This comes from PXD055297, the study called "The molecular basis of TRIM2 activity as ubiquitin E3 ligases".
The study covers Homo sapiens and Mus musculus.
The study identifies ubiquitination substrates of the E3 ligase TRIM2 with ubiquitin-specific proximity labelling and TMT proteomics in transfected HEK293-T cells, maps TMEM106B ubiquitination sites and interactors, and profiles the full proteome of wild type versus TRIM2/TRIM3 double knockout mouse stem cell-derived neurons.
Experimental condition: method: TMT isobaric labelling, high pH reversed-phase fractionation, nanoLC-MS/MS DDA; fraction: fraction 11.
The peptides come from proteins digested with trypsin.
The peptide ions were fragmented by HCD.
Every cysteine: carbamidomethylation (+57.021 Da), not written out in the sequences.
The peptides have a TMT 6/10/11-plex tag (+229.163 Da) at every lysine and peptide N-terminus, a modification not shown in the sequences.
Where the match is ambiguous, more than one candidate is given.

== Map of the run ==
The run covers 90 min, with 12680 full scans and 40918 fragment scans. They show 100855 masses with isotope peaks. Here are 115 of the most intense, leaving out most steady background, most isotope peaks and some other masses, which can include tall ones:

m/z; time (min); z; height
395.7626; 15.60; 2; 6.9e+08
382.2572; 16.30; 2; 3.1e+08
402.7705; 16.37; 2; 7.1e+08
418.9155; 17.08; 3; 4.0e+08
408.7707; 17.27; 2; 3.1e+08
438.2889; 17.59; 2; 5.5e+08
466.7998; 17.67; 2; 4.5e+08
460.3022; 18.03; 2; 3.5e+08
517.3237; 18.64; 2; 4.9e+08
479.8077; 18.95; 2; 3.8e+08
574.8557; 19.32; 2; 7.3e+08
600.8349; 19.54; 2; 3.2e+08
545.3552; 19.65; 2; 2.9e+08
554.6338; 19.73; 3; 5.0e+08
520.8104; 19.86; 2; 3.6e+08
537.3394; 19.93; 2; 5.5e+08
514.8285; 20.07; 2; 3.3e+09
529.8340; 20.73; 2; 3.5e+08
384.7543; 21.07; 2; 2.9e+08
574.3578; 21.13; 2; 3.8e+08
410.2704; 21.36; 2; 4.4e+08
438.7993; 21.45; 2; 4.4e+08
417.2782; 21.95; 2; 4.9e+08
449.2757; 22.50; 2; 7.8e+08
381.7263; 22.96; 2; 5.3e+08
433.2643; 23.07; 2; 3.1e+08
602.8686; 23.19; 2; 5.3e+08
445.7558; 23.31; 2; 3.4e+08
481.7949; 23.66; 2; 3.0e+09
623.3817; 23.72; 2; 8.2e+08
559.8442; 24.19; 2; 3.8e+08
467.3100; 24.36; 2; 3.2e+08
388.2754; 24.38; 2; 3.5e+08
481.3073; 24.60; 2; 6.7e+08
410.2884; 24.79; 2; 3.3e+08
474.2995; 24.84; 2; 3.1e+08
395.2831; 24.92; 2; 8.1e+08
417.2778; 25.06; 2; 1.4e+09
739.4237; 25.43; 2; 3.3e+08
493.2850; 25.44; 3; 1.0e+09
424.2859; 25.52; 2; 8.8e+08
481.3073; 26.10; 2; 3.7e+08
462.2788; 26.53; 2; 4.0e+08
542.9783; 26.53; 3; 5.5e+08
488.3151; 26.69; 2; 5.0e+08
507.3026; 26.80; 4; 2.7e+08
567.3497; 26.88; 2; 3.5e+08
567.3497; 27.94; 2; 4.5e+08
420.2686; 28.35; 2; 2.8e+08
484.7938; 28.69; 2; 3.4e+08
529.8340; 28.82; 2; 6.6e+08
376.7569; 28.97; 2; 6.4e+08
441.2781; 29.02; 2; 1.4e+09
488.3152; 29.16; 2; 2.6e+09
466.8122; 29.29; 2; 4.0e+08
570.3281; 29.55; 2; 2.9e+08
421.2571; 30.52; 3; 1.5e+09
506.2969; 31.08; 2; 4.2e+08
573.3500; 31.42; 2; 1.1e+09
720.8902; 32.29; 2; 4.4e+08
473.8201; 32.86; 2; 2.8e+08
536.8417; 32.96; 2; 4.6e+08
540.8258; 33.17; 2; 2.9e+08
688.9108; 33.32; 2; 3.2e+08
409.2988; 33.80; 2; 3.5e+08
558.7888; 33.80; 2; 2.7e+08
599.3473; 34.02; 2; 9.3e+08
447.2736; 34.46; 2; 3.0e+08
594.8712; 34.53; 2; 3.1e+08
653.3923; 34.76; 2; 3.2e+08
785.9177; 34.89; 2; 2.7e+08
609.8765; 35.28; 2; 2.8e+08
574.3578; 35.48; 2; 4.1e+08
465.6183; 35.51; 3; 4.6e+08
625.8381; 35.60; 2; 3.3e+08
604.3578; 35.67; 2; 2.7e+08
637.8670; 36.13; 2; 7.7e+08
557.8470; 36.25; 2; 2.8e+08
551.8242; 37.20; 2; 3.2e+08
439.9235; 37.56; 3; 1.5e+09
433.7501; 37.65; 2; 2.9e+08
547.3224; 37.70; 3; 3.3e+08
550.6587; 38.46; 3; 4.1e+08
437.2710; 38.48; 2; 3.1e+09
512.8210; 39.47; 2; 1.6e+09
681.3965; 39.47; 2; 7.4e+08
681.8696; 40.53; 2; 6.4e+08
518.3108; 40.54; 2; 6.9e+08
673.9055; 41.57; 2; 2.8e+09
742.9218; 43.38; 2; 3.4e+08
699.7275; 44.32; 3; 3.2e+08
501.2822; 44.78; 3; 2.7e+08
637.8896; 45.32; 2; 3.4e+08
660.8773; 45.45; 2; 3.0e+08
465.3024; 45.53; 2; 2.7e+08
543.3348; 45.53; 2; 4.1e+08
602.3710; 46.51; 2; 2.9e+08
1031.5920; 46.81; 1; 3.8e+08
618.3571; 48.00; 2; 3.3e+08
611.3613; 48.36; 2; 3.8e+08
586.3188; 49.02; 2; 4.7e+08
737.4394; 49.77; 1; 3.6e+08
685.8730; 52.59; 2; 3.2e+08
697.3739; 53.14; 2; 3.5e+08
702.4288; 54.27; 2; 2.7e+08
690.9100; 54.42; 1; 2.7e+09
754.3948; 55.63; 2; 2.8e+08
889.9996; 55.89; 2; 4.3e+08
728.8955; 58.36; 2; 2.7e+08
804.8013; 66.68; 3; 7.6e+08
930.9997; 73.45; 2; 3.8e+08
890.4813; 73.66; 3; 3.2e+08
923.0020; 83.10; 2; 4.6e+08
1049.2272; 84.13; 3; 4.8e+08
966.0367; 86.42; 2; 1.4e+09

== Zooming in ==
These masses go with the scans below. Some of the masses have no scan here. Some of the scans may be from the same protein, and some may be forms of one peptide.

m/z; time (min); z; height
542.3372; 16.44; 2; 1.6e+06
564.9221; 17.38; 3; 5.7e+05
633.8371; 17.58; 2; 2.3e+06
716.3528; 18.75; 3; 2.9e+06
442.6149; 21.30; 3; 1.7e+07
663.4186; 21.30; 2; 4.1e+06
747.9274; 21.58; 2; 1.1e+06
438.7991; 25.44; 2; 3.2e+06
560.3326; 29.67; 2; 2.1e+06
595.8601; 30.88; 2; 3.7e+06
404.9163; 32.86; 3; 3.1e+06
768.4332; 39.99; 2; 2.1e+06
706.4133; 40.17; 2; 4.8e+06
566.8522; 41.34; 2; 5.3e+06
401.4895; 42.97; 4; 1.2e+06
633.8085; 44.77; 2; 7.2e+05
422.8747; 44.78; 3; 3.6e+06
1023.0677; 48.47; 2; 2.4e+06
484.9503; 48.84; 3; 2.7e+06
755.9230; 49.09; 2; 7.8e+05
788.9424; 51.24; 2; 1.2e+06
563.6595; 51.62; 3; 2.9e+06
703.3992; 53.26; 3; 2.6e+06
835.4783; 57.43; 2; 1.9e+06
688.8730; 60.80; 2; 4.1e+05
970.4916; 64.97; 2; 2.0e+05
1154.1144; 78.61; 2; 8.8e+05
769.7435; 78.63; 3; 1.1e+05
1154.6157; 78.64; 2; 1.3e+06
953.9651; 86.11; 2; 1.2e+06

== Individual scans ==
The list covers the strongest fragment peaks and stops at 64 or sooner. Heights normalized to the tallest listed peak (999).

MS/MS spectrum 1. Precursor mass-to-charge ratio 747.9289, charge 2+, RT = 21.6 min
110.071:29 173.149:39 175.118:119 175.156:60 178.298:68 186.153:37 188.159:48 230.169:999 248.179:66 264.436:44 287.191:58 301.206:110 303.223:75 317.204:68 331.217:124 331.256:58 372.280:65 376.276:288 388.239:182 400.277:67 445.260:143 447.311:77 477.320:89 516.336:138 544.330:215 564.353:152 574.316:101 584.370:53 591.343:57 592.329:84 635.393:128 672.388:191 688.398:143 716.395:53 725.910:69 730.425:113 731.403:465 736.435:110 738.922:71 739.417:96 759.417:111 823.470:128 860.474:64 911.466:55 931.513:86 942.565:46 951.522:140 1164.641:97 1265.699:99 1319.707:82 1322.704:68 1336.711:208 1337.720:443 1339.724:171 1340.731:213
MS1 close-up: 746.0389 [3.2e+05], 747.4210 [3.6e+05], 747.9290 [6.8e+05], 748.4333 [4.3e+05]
Leading candidate: GTRQSCLSK
Confidence: 0.60
Protein: Uncharacterized protein (4931406H21Rik, Q8CD69), if the peptide is right
Fragment annotation: 230.169 = cleaved tag, 287.191 = b1, 376.276 = y1, 388.239 = b2, 516.336 = a3, 544.330 = b3, 672.388 = b4, 736.435 = y4, 738.922 = precursor-18^2, 739.417 = precursor-17^2, 759.417 = b5, 823.470 = y5, 951.522 = y6

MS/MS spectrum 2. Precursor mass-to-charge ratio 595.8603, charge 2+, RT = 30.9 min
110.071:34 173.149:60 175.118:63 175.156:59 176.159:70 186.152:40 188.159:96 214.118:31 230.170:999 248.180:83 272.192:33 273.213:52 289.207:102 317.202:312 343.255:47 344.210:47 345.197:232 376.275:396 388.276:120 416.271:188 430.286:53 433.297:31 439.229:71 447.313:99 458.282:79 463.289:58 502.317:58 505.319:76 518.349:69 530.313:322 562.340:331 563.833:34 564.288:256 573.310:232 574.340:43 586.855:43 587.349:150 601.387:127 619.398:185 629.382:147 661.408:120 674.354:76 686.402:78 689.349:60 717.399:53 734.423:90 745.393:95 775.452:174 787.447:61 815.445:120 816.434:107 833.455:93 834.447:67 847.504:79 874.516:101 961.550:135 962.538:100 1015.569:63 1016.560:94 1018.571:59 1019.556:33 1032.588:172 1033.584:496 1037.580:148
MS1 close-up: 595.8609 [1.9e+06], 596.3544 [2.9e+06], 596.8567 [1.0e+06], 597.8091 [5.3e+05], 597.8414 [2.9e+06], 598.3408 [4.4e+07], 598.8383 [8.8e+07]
Leading candidate: SVNVGEK
Confidence: 0.99
Protein: WD repeat and HMG-box DNA-binding protein 1 (Wdhd1, P59328)
Fragment annotation: 230.170 = cleaved tag, 289.207 = a1, 317.202 = b1, 376.275 = y1, 388.276 = a2, 416.271 = b2, 502.317 = a3, 505.319 = y2, 530.313 = b3, 562.340 = y3, 586.855 = precursor-18^2, 587.349 = precursor-17^2, 601.387 = a4, 629.382 = b4, 661.408 = y4, 686.402 = b5, 775.452 = y5, 787.447 = a6, 815.445 = b6, 874.516 = y6

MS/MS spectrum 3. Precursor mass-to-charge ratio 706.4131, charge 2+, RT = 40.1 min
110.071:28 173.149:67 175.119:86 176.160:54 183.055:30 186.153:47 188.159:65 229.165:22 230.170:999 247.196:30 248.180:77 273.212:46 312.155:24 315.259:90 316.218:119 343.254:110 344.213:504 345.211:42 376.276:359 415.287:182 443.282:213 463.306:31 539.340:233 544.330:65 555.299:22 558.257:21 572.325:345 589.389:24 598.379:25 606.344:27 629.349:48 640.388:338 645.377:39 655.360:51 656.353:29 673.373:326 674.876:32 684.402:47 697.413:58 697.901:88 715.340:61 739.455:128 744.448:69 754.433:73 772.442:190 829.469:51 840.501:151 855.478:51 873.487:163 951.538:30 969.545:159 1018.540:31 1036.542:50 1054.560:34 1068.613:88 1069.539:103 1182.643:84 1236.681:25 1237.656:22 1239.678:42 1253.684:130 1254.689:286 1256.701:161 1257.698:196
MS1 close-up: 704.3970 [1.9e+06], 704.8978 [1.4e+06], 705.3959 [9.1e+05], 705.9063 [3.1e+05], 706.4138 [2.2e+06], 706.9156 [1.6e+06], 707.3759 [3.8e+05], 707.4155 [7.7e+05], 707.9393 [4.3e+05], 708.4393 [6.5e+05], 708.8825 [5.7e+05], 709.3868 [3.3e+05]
Leading candidate: NVETVTYK
Confidence: 0.99
Protein: ADP-ribosylation factor-like protein 1 (Arl1, P61211) (or a close relative)
Fragment annotation: 230.170 = cleaved tag, 316.218 = a1, 344.213 = b1, 376.276 = y1, 415.287 = a2, 443.282 = b2, 539.340 = y2, 544.330 = a3, 555.299 = b3-17, 572.325 = b3, 640.388 = y3, 645.377 = a4, 655.360 = b4-18, 673.373 = b4, 697.413 = precursor-18^2, 697.901 = precursor-17^2, 739.455 = y4, 744.448 = a5, 754.433 = b5-18, 772.442 = b5, 840.501 = y5, 855.478 = b6-18, 873.487 = b6, 951.538 = y6-18, 969.545 = y6, 1018.540 = b7-18, 1068.613 = y7

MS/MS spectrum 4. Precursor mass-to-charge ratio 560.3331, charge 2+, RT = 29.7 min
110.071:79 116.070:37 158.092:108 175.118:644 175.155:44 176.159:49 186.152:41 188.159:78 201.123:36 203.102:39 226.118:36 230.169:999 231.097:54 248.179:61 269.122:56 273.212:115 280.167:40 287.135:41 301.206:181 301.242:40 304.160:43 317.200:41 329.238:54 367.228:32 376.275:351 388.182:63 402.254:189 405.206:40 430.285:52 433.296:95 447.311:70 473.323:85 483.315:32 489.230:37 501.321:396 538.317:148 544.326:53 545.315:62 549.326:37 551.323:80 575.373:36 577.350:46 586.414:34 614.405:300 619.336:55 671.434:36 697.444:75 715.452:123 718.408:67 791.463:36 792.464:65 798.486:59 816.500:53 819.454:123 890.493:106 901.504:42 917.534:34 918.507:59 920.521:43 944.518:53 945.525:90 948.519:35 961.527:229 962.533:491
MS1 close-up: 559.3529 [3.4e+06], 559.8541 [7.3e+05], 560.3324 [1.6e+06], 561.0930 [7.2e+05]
Leading candidate: ATVLTTER
Confidence: 0.99
Protein: Pre-mRNA-processing factor 19 (Prpf19, Q99KP6)
Fragment annotation: 158.092 = y1-17, 175.118 = y1, 201.123 = TV internal, 203.102 = TT internal, 230.169 = cleaved tag, 231.097 = TE internal, 273.212 = a1, 287.135 = y2-17, 301.206 = b1, 304.160 = y2, 388.182 = y3-17, 402.254 = b2, 405.206 = y3, 473.323 = a3, 483.315 = b3-18, 489.230 = y4-17, 501.321 = b3, 551.323 = precursor-18^2, 586.414 = a4, 614.405 = b4, 619.336 = y5, 697.444 = b5-18, 715.452 = b5, 718.408 = y6, 798.486 = b6-18, 816.500 = b6, 819.454 = y7

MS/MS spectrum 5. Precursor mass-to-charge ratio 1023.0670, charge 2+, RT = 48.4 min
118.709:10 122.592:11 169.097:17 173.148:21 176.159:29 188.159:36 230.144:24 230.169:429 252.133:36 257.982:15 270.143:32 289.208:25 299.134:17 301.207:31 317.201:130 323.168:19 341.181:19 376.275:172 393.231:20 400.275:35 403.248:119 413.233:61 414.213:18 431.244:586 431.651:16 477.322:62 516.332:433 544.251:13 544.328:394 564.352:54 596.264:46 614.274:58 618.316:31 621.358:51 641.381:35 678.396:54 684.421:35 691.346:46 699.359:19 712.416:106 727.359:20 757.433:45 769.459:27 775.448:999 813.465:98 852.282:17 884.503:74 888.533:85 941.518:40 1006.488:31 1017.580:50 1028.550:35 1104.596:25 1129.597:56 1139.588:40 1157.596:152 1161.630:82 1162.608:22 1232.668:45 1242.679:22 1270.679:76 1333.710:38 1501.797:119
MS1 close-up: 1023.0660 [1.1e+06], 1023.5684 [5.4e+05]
Leading candidate: SNLPATAGSEIPGGSTK
Confidence: 0.99
Protein: Tight junction protein 2 (Tjp2, Q9Z0U1)
Fragment annotation: 169.097 = PA internal, 230.169 = cleaved tag, 252.133 = PAT-18 internal, 270.143 = PAT internal, 289.208 = a1, 299.134 = PGGS internal, 317.201 = b1, 341.181 = PATA internal, 376.275 = y1, 403.248 = a2, 413.233 = b2-18, 414.213 = b2-17, 431.244 = b2, 477.322 = y2, 516.332 = a3, 544.328 = b3, 564.352 = y3, 641.381 = b4, 678.396 = y5, 684.421 = a5, 712.416 = b5, 757.433 = y6-18, 775.448 = y6, 813.465 = b6, 884.503 = b7, 888.533 = y7, 941.518 = b8, 1017.580 = y8, 1028.550 = b9, 1129.597 = a10, 1139.588 = b10-18, 1157.596 = b10, 1161.630 = y10, 1232.668 = y11, 1242.679 = a11, 1270.679 = b11, 1333.710 = y12, 1501.797 = y14

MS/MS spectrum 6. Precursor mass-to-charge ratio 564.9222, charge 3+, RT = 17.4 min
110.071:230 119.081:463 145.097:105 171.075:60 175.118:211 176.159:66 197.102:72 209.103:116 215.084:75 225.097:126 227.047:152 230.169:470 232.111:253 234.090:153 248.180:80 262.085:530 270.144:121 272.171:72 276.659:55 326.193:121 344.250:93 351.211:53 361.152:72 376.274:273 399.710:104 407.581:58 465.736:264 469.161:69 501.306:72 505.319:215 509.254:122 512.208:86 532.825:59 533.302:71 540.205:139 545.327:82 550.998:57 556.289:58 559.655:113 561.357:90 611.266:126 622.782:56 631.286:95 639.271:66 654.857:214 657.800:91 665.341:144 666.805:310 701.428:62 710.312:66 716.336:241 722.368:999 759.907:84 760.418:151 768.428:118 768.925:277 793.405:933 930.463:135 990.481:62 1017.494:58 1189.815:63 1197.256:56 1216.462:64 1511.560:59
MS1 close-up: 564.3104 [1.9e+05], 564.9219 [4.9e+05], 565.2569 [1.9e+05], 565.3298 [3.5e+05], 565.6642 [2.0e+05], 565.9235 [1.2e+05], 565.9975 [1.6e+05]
Leading candidate: none found

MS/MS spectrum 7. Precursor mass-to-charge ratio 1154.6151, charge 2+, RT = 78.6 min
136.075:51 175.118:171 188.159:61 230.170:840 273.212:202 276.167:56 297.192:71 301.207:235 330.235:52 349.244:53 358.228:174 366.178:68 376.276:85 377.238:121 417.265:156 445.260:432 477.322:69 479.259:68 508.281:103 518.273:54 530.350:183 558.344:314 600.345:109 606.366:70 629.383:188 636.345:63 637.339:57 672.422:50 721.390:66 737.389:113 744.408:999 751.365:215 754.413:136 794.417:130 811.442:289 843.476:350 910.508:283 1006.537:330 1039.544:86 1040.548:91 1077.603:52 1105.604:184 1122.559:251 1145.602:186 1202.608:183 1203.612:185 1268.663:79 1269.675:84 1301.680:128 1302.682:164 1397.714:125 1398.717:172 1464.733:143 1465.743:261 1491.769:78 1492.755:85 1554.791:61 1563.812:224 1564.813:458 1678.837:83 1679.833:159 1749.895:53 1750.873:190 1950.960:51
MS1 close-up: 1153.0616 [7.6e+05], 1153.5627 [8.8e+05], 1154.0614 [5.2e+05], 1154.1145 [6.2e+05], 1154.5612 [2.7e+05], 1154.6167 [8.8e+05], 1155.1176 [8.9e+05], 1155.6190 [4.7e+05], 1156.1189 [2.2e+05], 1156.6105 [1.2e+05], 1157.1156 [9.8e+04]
Leading candidate: AGSLADVYVYEVGPGPGGITR isolated at M+1
Confidence: 0.99
Protein: Dimethyladenosine transferase 1, mitochondrial (Tfb1m, Q8JZM0)
Fragment annotation: 136.075 = Y immonium, 175.118 = y1, 230.170 = cleaved tag, 273.212 = a1, 276.167 = y2, 301.207 = b1, 330.235 = a2, 358.228 = b2, 366.178 = PGPGG internal, 417.265 = a3, 445.260 = b3, 479.259 = PGPGGI internal, 530.350 = a4, 558.344 = b4, 600.345 = y6, 629.383 = b5, 737.389 = y8-17, 744.408 = b6, 754.413 = y8, 794.417 = y9-17, 811.442 = y9, 843.476 = b7, 910.508 = y10, 1006.537 = b8, 1039.544 = y11, 1040.548 = y11 iso1, 1105.604 = b9, 1145.602 = precursor-17^2, 1202.608 = y12, 1203.612 = y12 iso1, 1268.663 = b10, 1269.675 = b10 iso1, 1301.680 = y13, 1302.682 = y13 iso1, 1397.714 = b11, 1398.717 = b11 iso1, 1464.733 = y14, 1465.743 = y14 iso1, 1563.812 = y15, 1564.813 = y15 iso1, 1678.837 = y16, 1679.833 = y16 iso1

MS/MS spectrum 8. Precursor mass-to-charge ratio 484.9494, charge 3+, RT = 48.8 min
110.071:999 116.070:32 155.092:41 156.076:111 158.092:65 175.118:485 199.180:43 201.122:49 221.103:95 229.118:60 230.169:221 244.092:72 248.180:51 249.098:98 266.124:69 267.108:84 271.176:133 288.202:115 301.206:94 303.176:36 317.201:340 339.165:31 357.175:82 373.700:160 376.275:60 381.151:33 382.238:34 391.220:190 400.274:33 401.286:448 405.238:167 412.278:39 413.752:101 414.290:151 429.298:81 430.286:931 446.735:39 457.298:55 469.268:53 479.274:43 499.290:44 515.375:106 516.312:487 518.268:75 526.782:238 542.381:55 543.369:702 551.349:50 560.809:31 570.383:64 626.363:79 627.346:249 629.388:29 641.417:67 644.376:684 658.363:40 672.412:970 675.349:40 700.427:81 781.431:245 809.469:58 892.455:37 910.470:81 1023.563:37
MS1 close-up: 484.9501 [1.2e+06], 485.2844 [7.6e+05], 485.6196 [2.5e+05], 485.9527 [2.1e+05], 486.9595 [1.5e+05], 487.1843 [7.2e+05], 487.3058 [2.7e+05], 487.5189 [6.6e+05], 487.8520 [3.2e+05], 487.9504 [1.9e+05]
Leading candidate: SIIEHQDLLR
Confidence: 0.99
Protein: Guanine nucleotide exchange protein SMCR8 (Smcr8, Q3UMB5)
Fragment annotation: 110.071 = H immonium, 158.092 = y1-17, 175.118 = y1, 201.122 = DL-28 internal, 229.118 = DL internal, 230.169 = cleaved tag, 244.092 = QD internal, 249.098 = EH-18 internal, 266.124 = HQ internal, 267.108 = EH internal, 271.176 = y2-17, 288.202 = y2, 317.201 = b1, 357.175 = QDL internal, 381.151 = HQD internal, 391.220 = y6^2, 401.286 = y3, 405.238 = b5^2, 412.278 = b2-18, 430.286 = b2, 446.735 = y7-18^2, 469.268 = b6^2, 479.274 = precursor-17^3, 499.290 = y4-17, 515.375 = a3, 516.312 = y4, 518.268 = b7-17^2, 526.782 = b7^2, 543.369 = b3, 626.363 = y5-18, 627.346 = y5-17, 644.376 = y5, 672.412 = b4, 781.431 = y6, 809.469 = b5, 892.455 = y7-18, 910.470 = y7, 1023.563 = y8

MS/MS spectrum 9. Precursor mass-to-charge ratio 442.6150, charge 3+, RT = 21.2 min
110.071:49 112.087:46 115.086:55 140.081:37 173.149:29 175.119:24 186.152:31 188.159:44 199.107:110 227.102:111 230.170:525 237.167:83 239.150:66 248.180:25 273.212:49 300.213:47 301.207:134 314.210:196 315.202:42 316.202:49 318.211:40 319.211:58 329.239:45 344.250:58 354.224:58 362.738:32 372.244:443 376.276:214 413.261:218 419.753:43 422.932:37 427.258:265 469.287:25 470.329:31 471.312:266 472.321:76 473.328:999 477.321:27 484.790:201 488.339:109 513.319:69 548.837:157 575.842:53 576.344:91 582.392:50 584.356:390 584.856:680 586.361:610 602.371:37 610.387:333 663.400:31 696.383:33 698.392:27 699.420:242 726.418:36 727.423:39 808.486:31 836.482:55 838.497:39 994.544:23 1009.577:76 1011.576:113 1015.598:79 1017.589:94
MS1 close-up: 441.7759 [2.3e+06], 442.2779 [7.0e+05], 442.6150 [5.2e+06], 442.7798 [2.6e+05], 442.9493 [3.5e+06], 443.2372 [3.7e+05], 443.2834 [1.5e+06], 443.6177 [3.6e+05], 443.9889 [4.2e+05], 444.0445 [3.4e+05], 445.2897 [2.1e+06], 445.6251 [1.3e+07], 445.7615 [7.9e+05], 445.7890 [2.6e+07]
Leading candidate: AAVRPEPK
Confidence: 0.99
Protein: Uncharacterized protein (6330403K07Rik, Q9D3C2)
Fragment annotation: 112.087 = R-17 immonium, 199.107 = PE-28 internal, 227.102 = PE internal, 230.170 = cleaved tag, 237.167 = y2^2, 273.212 = a1, 301.207 = b1, 314.210 = b4^2, 344.250 = a2, 354.224 = b5-17^2, 362.738 = b5^2, 372.244 = b2, 376.276 = y1, 419.753 = y5-17^2, 427.258 = b6^2, 469.287 = y6-17^2, 471.312 = b3, 473.328 = y2, 513.319 = y7^2, 584.356 = y3-18, 602.371 = y3, 610.387 = b4-17, 699.420 = y4, 836.482 = b6-17, 838.497 = y5-17

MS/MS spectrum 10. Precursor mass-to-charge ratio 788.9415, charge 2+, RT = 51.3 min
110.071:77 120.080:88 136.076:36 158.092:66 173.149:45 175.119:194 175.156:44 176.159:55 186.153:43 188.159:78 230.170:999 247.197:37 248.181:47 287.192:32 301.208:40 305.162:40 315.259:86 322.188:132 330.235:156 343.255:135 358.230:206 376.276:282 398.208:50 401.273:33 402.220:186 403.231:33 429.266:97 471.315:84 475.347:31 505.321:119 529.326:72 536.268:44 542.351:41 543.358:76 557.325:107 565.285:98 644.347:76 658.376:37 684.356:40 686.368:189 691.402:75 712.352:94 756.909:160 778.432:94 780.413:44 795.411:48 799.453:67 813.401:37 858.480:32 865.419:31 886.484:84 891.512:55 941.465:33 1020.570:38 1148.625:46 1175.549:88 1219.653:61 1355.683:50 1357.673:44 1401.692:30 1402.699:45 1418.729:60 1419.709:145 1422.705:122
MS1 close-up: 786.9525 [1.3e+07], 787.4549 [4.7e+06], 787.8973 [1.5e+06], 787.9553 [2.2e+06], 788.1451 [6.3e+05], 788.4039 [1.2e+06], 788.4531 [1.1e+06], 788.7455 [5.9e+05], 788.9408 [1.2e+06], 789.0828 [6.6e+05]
Leading candidate: QAQELSWEK
Confidence: 0.99
Protein: Histone acetyltransferase KAT6B (Kat6b, Q8BRB7)
Fragment annotation: 230.170 = cleaved tag, 330.235 = a1, 358.230 = b1, 376.276 = y1, 401.273 = a2, 429.266 = b2, 505.321 = y2, 529.326 = a3, 557.325 = b3, 658.376 = a4, 686.368 = b4, 691.402 = y3, 778.432 = y4, 799.453 = b5, 886.484 = b6, 891.512 = y5, 1148.625 = y7, 1219.653 = y8

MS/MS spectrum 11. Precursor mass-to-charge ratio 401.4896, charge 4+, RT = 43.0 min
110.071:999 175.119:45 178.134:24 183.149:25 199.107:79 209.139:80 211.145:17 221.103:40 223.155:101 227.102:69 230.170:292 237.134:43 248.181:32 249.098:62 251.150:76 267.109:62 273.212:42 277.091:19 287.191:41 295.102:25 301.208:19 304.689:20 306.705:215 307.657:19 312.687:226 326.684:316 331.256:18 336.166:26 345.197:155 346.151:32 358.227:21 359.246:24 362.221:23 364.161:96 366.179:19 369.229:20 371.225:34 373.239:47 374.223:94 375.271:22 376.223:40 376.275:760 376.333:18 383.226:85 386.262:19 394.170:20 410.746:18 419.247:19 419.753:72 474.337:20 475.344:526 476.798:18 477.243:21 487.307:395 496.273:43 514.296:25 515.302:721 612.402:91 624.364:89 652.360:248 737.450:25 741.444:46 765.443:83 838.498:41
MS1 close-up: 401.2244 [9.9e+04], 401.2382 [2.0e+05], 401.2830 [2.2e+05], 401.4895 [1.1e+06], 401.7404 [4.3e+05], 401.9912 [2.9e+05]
Leading candidate: N[Deamidated]GLHLPEHVK
Confidence: 0.99
Protein: Neurolysin, mitochondrial (Nln, Q91YP2)
Fragment annotation: 110.071 = H immonium, 183.149 = LP-28 internal, 199.107 = PE-28 internal, 209.139 = HV-28 internal, 211.145 = LP internal, 223.155 = LH-28 internal, 227.102 = PE internal, 230.170 = cleaved tag, 237.134 = HV internal, 249.098 = EH-18 internal, 251.150 = LH internal, 267.109 = EH internal, 306.705 = y3^2, 326.684 = b4^2, 345.197 = b1, 346.151 = PEH-18 internal, 359.246 = y1-17, 362.221 = y4-18^2, 364.161 = PEH internal, 366.179 = EHV internal, 371.225 = y4^2, 374.223 = a2, 376.275 = y1, 383.226 = b5^2, 410.746 = y5-18^2, 419.753 = y5^2, 475.344 = y2, 477.243 = HLPE internal, 487.307 = a3, 496.273 = b7^2, 515.302 = b3, 612.402 = y3, 624.364 = a4, 652.360 = b4, 737.450 = a5, 741.444 = y4, 765.443 = b5, 838.498 = y5

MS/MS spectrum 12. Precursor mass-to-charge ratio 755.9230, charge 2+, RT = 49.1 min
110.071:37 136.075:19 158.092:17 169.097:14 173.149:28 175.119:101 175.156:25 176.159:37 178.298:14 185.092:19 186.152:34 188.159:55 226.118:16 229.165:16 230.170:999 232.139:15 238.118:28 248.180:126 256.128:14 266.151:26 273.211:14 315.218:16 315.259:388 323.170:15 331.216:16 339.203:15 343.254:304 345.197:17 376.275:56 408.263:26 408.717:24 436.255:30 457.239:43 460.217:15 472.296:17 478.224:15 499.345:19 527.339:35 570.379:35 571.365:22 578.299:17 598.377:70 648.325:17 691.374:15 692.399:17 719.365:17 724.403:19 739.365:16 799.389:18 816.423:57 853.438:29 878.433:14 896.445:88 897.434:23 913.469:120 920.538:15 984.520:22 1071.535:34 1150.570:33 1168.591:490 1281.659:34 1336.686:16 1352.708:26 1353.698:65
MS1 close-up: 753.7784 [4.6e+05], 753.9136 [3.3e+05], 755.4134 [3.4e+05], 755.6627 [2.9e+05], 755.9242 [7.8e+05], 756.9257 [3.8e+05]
Leading candidate: IPSAPPAGLSSER
Confidence: 0.99
Protein: Guanine nucleotide exchange protein SMCR8 (Smcr8, Q3UMB5)
Fragment annotation: 158.092 = y1-17, 169.097 = AP internal, 175.119 = y1, 185.092 = PS internal, 226.118 = PAG internal, 230.170 = cleaved tag, 238.118 = PSA-18 internal, 256.128 = PSA internal, 266.151 = APP internal, 315.259 = a1, 323.170 = PPAG internal, 339.203 = PAGL internal, 343.254 = b1, 408.717 = y8^2, 436.255 = PPAGL internal, 457.239 = y9^2, 460.217 = y4-18, 478.224 = y4, 499.345 = a3, 527.339 = b3, 570.379 = a4, 598.377 = b4, 648.325 = y6, 719.365 = y7, 799.389 = y8-17, 816.423 = y8, 896.445 = y9-17, 913.469 = y9, 920.538 = b8, 984.520 = y10, 1071.535 = y11, 1150.570 = y12-18, 1168.591 = y12

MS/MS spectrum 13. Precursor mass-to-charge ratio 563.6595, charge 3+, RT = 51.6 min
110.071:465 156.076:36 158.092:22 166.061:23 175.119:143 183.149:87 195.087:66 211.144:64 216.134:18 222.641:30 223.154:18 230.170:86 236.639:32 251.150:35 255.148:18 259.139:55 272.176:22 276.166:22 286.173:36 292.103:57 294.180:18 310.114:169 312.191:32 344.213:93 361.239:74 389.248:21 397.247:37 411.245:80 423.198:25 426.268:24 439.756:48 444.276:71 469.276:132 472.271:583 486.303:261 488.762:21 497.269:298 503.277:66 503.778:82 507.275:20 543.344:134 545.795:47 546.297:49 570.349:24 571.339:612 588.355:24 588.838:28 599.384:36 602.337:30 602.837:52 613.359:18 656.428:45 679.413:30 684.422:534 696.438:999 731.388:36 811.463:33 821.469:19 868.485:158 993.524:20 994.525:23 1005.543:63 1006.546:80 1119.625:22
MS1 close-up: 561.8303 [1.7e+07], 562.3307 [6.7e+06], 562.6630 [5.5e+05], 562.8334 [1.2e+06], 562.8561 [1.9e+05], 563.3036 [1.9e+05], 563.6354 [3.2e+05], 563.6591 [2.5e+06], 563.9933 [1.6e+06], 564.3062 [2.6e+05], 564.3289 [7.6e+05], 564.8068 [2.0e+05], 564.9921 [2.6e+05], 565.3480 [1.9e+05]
Leading candidate: NQVLHGDPLPLTR
Confidence: 0.99
Protein: WD repeat and HMG-box DNA-binding protein 1 (Wdhd1, P59328)
Fragment annotation: 110.071 = H immonium, 158.092 = y1-17, 175.119 = y1, 183.149 = PL-28 internal, 195.087 = HG internal, 211.144 = PL internal, 223.154 = LH-28 internal, 230.170 = cleaved tag, 251.150 = LH internal, 259.139 = y2-17, 276.166 = y2, 294.180 = PLT-18 internal, 310.114 = HGD internal, 312.191 = PLT internal, 344.213 = b1, 389.248 = y3, 411.245 = b5^2, 423.198 = LHGD internal, 439.756 = b6^2, 444.276 = a2, 469.276 = y4-17, 472.271 = b2, 486.303 = y4, 497.269 = b7^2, 503.277 = y9^2, 503.778 = y9^2 iso1, 543.344 = a3, 545.795 = b8^2, 546.297 = b8^2 iso1, 571.339 = b3, 599.384 = y5, 602.337 = b9^2, 656.428 = a4, 679.413 = y6-17, 684.422 = b4, 696.438 = y6, 811.463 = y7, 868.485 = y8, 993.524 = b7, 994.525 = b7 iso1, 1005.543 = y9

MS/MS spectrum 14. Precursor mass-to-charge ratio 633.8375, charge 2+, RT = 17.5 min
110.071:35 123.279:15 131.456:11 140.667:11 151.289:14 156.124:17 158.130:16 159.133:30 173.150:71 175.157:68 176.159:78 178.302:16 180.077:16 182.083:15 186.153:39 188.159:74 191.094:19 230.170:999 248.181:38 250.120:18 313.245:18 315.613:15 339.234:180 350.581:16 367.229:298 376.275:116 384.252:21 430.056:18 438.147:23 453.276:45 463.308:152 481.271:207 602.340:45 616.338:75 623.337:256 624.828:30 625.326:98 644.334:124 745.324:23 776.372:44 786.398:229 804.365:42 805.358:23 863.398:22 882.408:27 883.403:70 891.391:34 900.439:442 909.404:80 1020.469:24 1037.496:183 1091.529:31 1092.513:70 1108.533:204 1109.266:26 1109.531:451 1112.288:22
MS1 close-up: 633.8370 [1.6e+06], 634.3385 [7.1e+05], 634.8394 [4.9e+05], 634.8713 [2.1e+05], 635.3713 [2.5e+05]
Leading candidate: none found

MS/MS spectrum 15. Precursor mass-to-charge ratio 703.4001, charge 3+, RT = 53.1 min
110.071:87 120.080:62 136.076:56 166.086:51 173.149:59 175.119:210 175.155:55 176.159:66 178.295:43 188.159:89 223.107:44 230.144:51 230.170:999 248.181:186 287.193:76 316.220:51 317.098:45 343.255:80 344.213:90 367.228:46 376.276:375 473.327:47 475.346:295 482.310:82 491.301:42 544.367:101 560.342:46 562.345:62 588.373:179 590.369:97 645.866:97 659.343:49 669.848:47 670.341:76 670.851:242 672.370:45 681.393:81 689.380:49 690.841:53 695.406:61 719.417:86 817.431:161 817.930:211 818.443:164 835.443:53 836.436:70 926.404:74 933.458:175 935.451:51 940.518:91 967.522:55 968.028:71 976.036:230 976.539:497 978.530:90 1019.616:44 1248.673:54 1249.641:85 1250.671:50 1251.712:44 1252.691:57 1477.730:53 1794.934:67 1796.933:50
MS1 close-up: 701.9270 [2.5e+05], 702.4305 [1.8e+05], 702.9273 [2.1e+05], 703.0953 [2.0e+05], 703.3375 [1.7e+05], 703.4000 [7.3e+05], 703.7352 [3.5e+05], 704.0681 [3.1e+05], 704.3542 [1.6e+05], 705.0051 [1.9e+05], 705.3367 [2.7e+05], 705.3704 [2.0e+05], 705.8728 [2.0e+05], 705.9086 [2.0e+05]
Leading candidate: GGPFTEDKVEDVK
Confidence: 0.99
Protein: Solute carrier family 15 member 4 (Slc15a4, Q91W98)
Fragment annotation: 120.080 = F immonium, 230.170 = cleaved tag, 287.193 = b1, 316.220 = a2, 344.213 = b2, 376.276 = y1, 475.346 = y2, 588.373 = y6^2, 590.369 = y3, 645.866 = b8^2, 689.380 = b5, 695.406 = b9^2, 719.417 = y4, 817.431 = b11^2, 817.930 = b11^2 iso1, 933.458 = b7

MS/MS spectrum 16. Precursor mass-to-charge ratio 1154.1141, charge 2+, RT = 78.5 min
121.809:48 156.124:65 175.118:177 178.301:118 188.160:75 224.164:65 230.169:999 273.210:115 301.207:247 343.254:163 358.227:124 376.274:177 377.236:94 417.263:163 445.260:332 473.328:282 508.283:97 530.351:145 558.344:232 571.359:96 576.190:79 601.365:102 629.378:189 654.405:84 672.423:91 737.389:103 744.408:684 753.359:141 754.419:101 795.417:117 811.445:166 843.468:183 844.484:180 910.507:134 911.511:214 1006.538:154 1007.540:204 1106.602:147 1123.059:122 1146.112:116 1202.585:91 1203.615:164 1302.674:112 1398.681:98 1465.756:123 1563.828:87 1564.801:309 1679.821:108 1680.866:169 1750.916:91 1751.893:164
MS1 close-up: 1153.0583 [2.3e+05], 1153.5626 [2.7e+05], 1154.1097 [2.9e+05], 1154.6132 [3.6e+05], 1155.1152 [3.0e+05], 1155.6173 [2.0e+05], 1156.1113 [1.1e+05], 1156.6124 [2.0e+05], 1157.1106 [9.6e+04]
Leading candidate: AGSLADVYVYEVGPGPGGITR
Confidence: 0.99
Protein: Dimethyladenosine transferase 1, mitochondrial (Tfb1m, Q8JZM0)
Fragment annotation: 175.118 = y1, 230.169 = cleaved tag, 273.210 = a1, 301.207 = b1, 358.227 = b2, 417.263 = a3, 445.260 = b3, 530.351 = a4, 558.344 = b4, 629.378 = b5, 737.389 = y8-17, 744.408 = b6, 754.419 = y8, 811.445 = y9, 843.468 = b7, 910.507 = y10, 1006.538 = b8, 1563.828 = y15

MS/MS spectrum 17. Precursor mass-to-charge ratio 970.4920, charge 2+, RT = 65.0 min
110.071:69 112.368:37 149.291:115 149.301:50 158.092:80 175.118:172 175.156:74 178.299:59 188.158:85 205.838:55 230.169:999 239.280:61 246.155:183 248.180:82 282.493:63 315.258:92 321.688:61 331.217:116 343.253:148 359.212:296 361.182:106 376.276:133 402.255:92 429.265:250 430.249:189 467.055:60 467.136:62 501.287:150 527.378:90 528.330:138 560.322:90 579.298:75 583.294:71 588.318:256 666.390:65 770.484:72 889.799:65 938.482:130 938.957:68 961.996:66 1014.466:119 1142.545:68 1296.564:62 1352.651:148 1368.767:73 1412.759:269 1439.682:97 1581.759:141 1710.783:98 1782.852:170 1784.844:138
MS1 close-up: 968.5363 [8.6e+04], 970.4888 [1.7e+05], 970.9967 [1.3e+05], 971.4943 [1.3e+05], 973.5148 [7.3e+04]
Leading candidate: EAASPLQAMSSYTAAGR
Confidence: 0.90
Protein: Neurolysin, mitochondrial (Nln, Q91YP2)
Fragment annotation: 158.092 = y1-17, 175.118 = y1, 230.169 = cleaved tag, 331.217 = a1, 359.212 = b1, 402.255 = a2, 430.249 = b2, 501.287 = b3, 560.322 = a4, 588.318 = b4, 1014.466 = y10, 1352.651 = y13, 1439.682 = y14, 1581.759 = y16

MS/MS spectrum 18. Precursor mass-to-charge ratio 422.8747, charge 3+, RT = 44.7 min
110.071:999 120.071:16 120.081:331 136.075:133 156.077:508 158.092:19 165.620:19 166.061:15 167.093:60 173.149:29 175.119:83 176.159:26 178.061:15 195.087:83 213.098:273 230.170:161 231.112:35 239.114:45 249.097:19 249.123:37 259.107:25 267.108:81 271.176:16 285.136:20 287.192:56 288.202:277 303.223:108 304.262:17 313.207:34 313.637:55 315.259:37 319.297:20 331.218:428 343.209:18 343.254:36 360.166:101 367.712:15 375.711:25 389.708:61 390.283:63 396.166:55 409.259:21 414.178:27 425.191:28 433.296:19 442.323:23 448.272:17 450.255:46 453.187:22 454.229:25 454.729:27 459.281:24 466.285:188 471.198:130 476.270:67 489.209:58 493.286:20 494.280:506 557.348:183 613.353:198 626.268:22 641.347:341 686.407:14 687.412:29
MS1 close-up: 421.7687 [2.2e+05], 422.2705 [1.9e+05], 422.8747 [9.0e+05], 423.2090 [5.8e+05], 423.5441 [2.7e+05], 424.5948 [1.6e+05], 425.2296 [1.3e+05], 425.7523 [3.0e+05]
Leading candidate: TYFHEFGH
Confidence: 0.99
Protein: Neurolysin, mitochondrial (Nln, Q91YP2) (or a close relative)
Fragment annotation: 110.071 = H immonium, 120.081 = F immonium, 136.075 = Y immonium, 156.077 = y1, 195.087 = y2-18, 213.098 = y2, 230.170 = cleaved tag, 239.114 = HE-28 internal, 249.097 = HE-18 internal, 267.108 = HE internal, 285.136 = FH internal, 303.223 = a1, 313.637 = y5^2, 331.218 = b1, 360.166 = y3, 389.708 = b4^2, 396.166 = FHE-18 internal, 414.178 = FHE internal, 454.229 = b5^2, 454.729 = b5^2 iso1, 466.285 = a2, 471.198 = y4-18, 476.270 = b2-18, 489.209 = y4, 494.280 = b2, 613.353 = a3, 626.268 = y5, 641.347 = b3

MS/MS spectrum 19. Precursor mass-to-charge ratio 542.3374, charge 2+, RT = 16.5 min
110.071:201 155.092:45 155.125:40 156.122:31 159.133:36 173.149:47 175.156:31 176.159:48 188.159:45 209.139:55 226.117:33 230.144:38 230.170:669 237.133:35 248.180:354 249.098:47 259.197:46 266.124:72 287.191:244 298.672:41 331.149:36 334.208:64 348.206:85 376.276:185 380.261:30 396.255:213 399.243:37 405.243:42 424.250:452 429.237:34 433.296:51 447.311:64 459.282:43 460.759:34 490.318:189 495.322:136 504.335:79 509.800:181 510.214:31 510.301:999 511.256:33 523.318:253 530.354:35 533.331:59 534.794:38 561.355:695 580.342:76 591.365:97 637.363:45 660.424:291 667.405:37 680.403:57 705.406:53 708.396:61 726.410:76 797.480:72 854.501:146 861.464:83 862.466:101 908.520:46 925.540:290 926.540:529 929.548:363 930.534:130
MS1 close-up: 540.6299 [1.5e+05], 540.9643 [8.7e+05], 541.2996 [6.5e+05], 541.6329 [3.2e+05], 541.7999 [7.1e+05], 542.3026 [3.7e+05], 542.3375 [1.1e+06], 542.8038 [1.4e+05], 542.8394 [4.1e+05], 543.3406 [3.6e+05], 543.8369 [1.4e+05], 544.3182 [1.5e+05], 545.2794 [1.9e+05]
Leading candidate: GHVGGAK
Confidence: 0.99
Protein: Aladin (Aaas, P58742)
Fragment annotation: 110.071 = H immonium, 230.170 = cleaved tag, 259.197 = a1, 287.191 = b1, 376.276 = y1, 396.255 = a2, 399.243 = y6^2, 424.250 = b2, 447.311 = y2, 495.322 = a3, 504.335 = y3, 523.318 = b3, 533.331 = precursor-18^2, 561.355 = y4, 580.342 = b4, 637.363 = b5, 660.424 = y5, 680.403 = a6, 708.396 = b6, 797.480 = y6

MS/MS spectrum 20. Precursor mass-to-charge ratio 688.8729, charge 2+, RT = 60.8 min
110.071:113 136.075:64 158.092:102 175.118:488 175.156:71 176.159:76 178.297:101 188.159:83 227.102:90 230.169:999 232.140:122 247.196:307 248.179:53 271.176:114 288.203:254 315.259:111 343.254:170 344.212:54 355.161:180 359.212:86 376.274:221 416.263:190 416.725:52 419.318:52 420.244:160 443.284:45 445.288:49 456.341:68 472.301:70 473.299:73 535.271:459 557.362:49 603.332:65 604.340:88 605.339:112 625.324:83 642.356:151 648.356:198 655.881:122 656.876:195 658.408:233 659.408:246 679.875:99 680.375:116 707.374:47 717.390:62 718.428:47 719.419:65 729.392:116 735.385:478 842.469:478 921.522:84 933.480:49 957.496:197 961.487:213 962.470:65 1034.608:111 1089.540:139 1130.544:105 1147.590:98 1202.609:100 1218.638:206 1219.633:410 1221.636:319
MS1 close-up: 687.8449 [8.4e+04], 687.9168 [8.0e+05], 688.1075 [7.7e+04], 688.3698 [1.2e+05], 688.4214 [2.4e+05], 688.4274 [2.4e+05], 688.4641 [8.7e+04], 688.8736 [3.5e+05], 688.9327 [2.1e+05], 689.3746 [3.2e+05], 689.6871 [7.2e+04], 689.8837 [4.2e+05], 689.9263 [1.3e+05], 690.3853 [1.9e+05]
Leading candidate: W[Trp->Kynurenin]DLSPEQIR
Confidence: 0.90
Protein: Neurolysin, mitochondrial (Nln, Q91YP2)
Fragment annotation: 158.092 = y1-17, 175.118 = y1, 230.169 = cleaved tag, 271.176 = y2-17, 288.203 = y2, 355.161 = PEQ internal, 416.263 = y3, 420.244 = b1, 535.271 = b2, 625.324 = y5-17, 642.356 = y5, 648.356 = b3, 679.875 = precursor-18^2, 680.375 = precursor-18^2 iso1, 729.392 = y6, 735.385 = b4, 842.469 = y7, 933.480 = a6, 957.496 = y8, 961.487 = b6, 1089.540 = b7, 1202.609 = b8

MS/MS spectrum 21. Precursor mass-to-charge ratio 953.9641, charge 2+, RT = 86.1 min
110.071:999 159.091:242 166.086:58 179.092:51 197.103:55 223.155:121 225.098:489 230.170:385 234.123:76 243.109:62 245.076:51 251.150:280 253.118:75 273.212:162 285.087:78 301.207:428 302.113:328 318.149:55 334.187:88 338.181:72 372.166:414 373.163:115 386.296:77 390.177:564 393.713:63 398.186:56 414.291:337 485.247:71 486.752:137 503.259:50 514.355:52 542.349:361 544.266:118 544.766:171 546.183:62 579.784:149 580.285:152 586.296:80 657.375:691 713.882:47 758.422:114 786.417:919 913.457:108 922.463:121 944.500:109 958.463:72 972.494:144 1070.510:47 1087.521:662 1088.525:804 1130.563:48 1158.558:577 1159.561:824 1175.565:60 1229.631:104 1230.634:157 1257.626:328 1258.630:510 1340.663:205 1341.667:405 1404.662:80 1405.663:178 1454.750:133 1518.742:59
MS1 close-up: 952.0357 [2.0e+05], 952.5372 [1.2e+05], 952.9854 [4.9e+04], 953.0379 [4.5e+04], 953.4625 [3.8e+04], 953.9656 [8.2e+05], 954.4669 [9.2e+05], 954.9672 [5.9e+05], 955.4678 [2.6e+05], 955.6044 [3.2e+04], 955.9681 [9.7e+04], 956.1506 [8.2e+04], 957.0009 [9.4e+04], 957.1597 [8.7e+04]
Leading candidate: ALQDEWDAVM[Oxidation]LHSF
Confidence: 0.99
Protein: Pre-mRNA-processing factor 19 (Prpf19, Q99KP6)
Fragment annotation: 110.071 = H immonium, 159.091 = W immonium, 166.086 = y1, 197.103 = HS-28 internal, 223.155 = LH-28 internal, 225.098 = HS internal, 230.170 = cleaved tag, 245.076 = DE internal, 251.150 = LH internal, 253.118 = y2, 273.212 = a1, 301.207 = b1, 302.113 = WD internal, 318.149 = AVM[Oxidation] internal, 338.181 = LHS internal, 372.166 = y3-18, 386.296 = a2, 390.177 = y3, 398.186 = M[Oxidation]LH internal, 414.291 = b2, 485.247 = y4-18, 503.259 = y4, 514.355 = a3, 542.349 = b3, 546.183 = DEWD internal, 586.296 = y5-64, 657.375 = b4, 758.422 = a5, 786.417 = b5, 944.500 = a6, 972.494 = b6, 1087.521 = b7, 1088.525 = b7 iso1, 1130.563 = a8, 1158.558 = b8, 1159.561 = b8 iso1, 1229.631 = a9, 1230.634 = a9 iso1, 1257.626 = b9, 1340.663 = b10-64, 1404.662 = b10

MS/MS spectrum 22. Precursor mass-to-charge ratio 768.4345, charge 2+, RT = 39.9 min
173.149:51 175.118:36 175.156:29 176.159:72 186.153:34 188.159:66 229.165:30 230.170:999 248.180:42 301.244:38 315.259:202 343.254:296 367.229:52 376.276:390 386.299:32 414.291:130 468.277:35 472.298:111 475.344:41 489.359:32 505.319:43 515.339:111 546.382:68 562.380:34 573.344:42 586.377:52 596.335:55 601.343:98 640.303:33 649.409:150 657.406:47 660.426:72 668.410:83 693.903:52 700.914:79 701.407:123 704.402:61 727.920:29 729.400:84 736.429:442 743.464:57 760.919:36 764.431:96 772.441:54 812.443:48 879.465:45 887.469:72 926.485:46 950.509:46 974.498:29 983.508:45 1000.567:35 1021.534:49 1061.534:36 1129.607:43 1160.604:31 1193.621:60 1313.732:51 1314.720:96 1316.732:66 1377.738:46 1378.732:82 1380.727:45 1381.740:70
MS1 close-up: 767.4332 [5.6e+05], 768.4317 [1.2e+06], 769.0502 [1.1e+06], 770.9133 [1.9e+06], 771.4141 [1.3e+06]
Leading candidate: LATAADDSSVK
Confidence: 0.99
Protein: Pre-mRNA-processing factor 19 (Prpf19, Q99KP6)
Fragment annotation: 230.170 = cleaved tag, 315.259 = a1, 343.254 = b1, 376.276 = y1, 386.299 = a2, 414.291 = b2, 475.344 = y2, 515.339 = b3, 562.380 = y3, 586.377 = b4, 649.409 = y4, 764.431 = y5, 772.441 = b6, 879.465 = y6, 887.469 = b7, 974.498 = b8, 1021.534 = y8, 1061.534 = b9, 1160.604 = b10, 1193.621 = y10

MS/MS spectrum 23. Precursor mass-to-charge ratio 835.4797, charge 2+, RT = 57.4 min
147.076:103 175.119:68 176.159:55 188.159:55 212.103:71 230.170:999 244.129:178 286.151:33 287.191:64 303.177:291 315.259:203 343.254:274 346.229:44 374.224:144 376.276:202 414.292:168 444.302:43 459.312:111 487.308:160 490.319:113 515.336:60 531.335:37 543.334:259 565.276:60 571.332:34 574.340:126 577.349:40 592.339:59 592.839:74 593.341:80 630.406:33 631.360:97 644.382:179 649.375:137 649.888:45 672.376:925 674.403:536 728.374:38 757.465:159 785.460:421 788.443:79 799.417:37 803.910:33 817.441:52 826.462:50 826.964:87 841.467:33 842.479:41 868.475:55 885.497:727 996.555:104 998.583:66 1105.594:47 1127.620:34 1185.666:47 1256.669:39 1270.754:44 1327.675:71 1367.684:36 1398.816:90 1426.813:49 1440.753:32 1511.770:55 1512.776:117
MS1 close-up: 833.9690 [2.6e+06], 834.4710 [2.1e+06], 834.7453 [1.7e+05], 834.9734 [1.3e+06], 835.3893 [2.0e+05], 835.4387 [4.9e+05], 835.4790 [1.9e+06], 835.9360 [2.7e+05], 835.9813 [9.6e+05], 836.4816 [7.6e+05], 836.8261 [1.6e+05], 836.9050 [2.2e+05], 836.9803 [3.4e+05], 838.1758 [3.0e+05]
Leading candidate: LAEEIPNPSNK
Confidence: 0.99
Protein: Importin-13 (Ipo13, Q8K0C1)
Fragment annotation: 212.103 = PN internal, 230.170 = cleaved tag, 315.259 = a1, 343.254 = b1, 376.276 = y1, 414.292 = b2, 490.319 = y2, 515.336 = a3, 543.334 = b3, 577.349 = y3, 644.382 = a4, 672.376 = b4, 674.403 = y4, 757.465 = a5, 785.460 = b5, 788.443 = y5, 826.964 = precursor-17^2, 868.475 = y6-17, 885.497 = y6, 996.555 = b7, 998.583 = y7, 1127.620 = y8, 1256.669 = y9
Probably co-isolated: LTSVSSSVDFDQR (2+), giving 175.119 = y1, 303.177 = y2, 444.302 = b2, 531.335 = b3, 565.276 = y4, 630.406 = b4, 1105.594 = b9, 1367.684 = b11

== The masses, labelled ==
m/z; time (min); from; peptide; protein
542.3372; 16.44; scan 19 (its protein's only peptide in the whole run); GHVGGAK; Aaas (rests on one peptide)
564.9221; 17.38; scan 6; unknown; -
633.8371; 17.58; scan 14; unknown; -
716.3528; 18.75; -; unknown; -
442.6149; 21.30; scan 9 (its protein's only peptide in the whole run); AAVRPEPK; Uncharacterized protein (Q9D3C2) (rests on one peptide)
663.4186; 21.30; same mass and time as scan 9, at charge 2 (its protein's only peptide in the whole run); AAVRPEPK; Uncharacterized protein (Q9D3C2) (rests on one peptide)
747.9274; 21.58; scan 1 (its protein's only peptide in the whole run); GTRQSCLSK (uncertain); Uncharacterized protein (Q8CD69), if the peptide is right (rests on one peptide)
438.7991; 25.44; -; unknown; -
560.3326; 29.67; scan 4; ATVLTTER; Prpf19
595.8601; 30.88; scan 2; SVNVGEK; Wdhd1
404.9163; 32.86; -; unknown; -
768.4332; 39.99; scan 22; LATAADDSSVK; Prpf19
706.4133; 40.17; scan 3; NVETVTYK; Arl1 (or a close relative)
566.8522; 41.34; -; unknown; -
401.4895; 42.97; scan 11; N[Deamidated]GLHLPEHVK; Nln
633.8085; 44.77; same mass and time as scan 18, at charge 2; TYFHEFGH; Nln (or a close relative)
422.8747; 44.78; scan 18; TYFHEFGH; Nln (or a close relative)
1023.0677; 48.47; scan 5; SNLPATAGSEIPGGSTK; Tjp2
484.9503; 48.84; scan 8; SIIEHQDLLR; Smcr8
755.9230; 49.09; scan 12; IPSAPPAGLSSER; Smcr8
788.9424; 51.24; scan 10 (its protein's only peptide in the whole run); QAQELSWEK; Kat6b (rests on one peptide)
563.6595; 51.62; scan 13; NQVLHGDPLPLTR; Wdhd1
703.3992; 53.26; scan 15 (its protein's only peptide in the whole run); GGPFTEDKVEDVK; Slc15a4 (rests on one peptide)
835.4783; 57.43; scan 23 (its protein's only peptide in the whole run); LAEEIPNPSNK; Ipo13 (rests on one peptide)
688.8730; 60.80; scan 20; W[Trp->Kynurenin]DLSPEQIR; Nln
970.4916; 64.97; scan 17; EAASPLQAMSSYTAAGR; Nln
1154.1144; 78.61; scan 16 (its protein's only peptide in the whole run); AGSLADVYVYEVGPGPGGITR; Tfb1m (rests on one peptide)
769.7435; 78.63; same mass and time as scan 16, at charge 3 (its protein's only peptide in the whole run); AGSLADVYVYEVGPGPGGITR; Tfb1m (rests on one peptide)
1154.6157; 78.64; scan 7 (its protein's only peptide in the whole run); AGSLADVYVYEVGPGPGGITR isolated at M+1; Tfb1m (rests on one peptide)
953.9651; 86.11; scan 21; ALQDEWDAVM[Oxidation]LHSF; Prpf19

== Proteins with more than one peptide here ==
- Scans 2 and 13: 2 peptides of WD repeat and HMG-box DNA-binding protein 1 (Wdhd1, P59328). These scans cover residues 50-56 and 604-616 of its 1117 residues.
- Scans 4, 21 and 22: 3 peptides of Pre-mRNA-processing factor 19 (Prpf19, Q99KP6). These scans cover residues 77-90, 180-187 and 407-417 of its 504 residues.
- Scans 8 and 12: 2 peptides of Guanine nucleotide exchange protein SMCR8 (Smcr8, Q3UMB5). These scans cover residues 242-251 and 687-699 of its 935 residues.
- Scans 11, 17, 18 and 20: 4 peptides of Neurolysin, mitochondrial (Nln, Q91YP2). These scans cover residues 29-45, 50-58, 176-185 and 494-501 of its 704 residues. 1 of the peptides could also come from a close relative.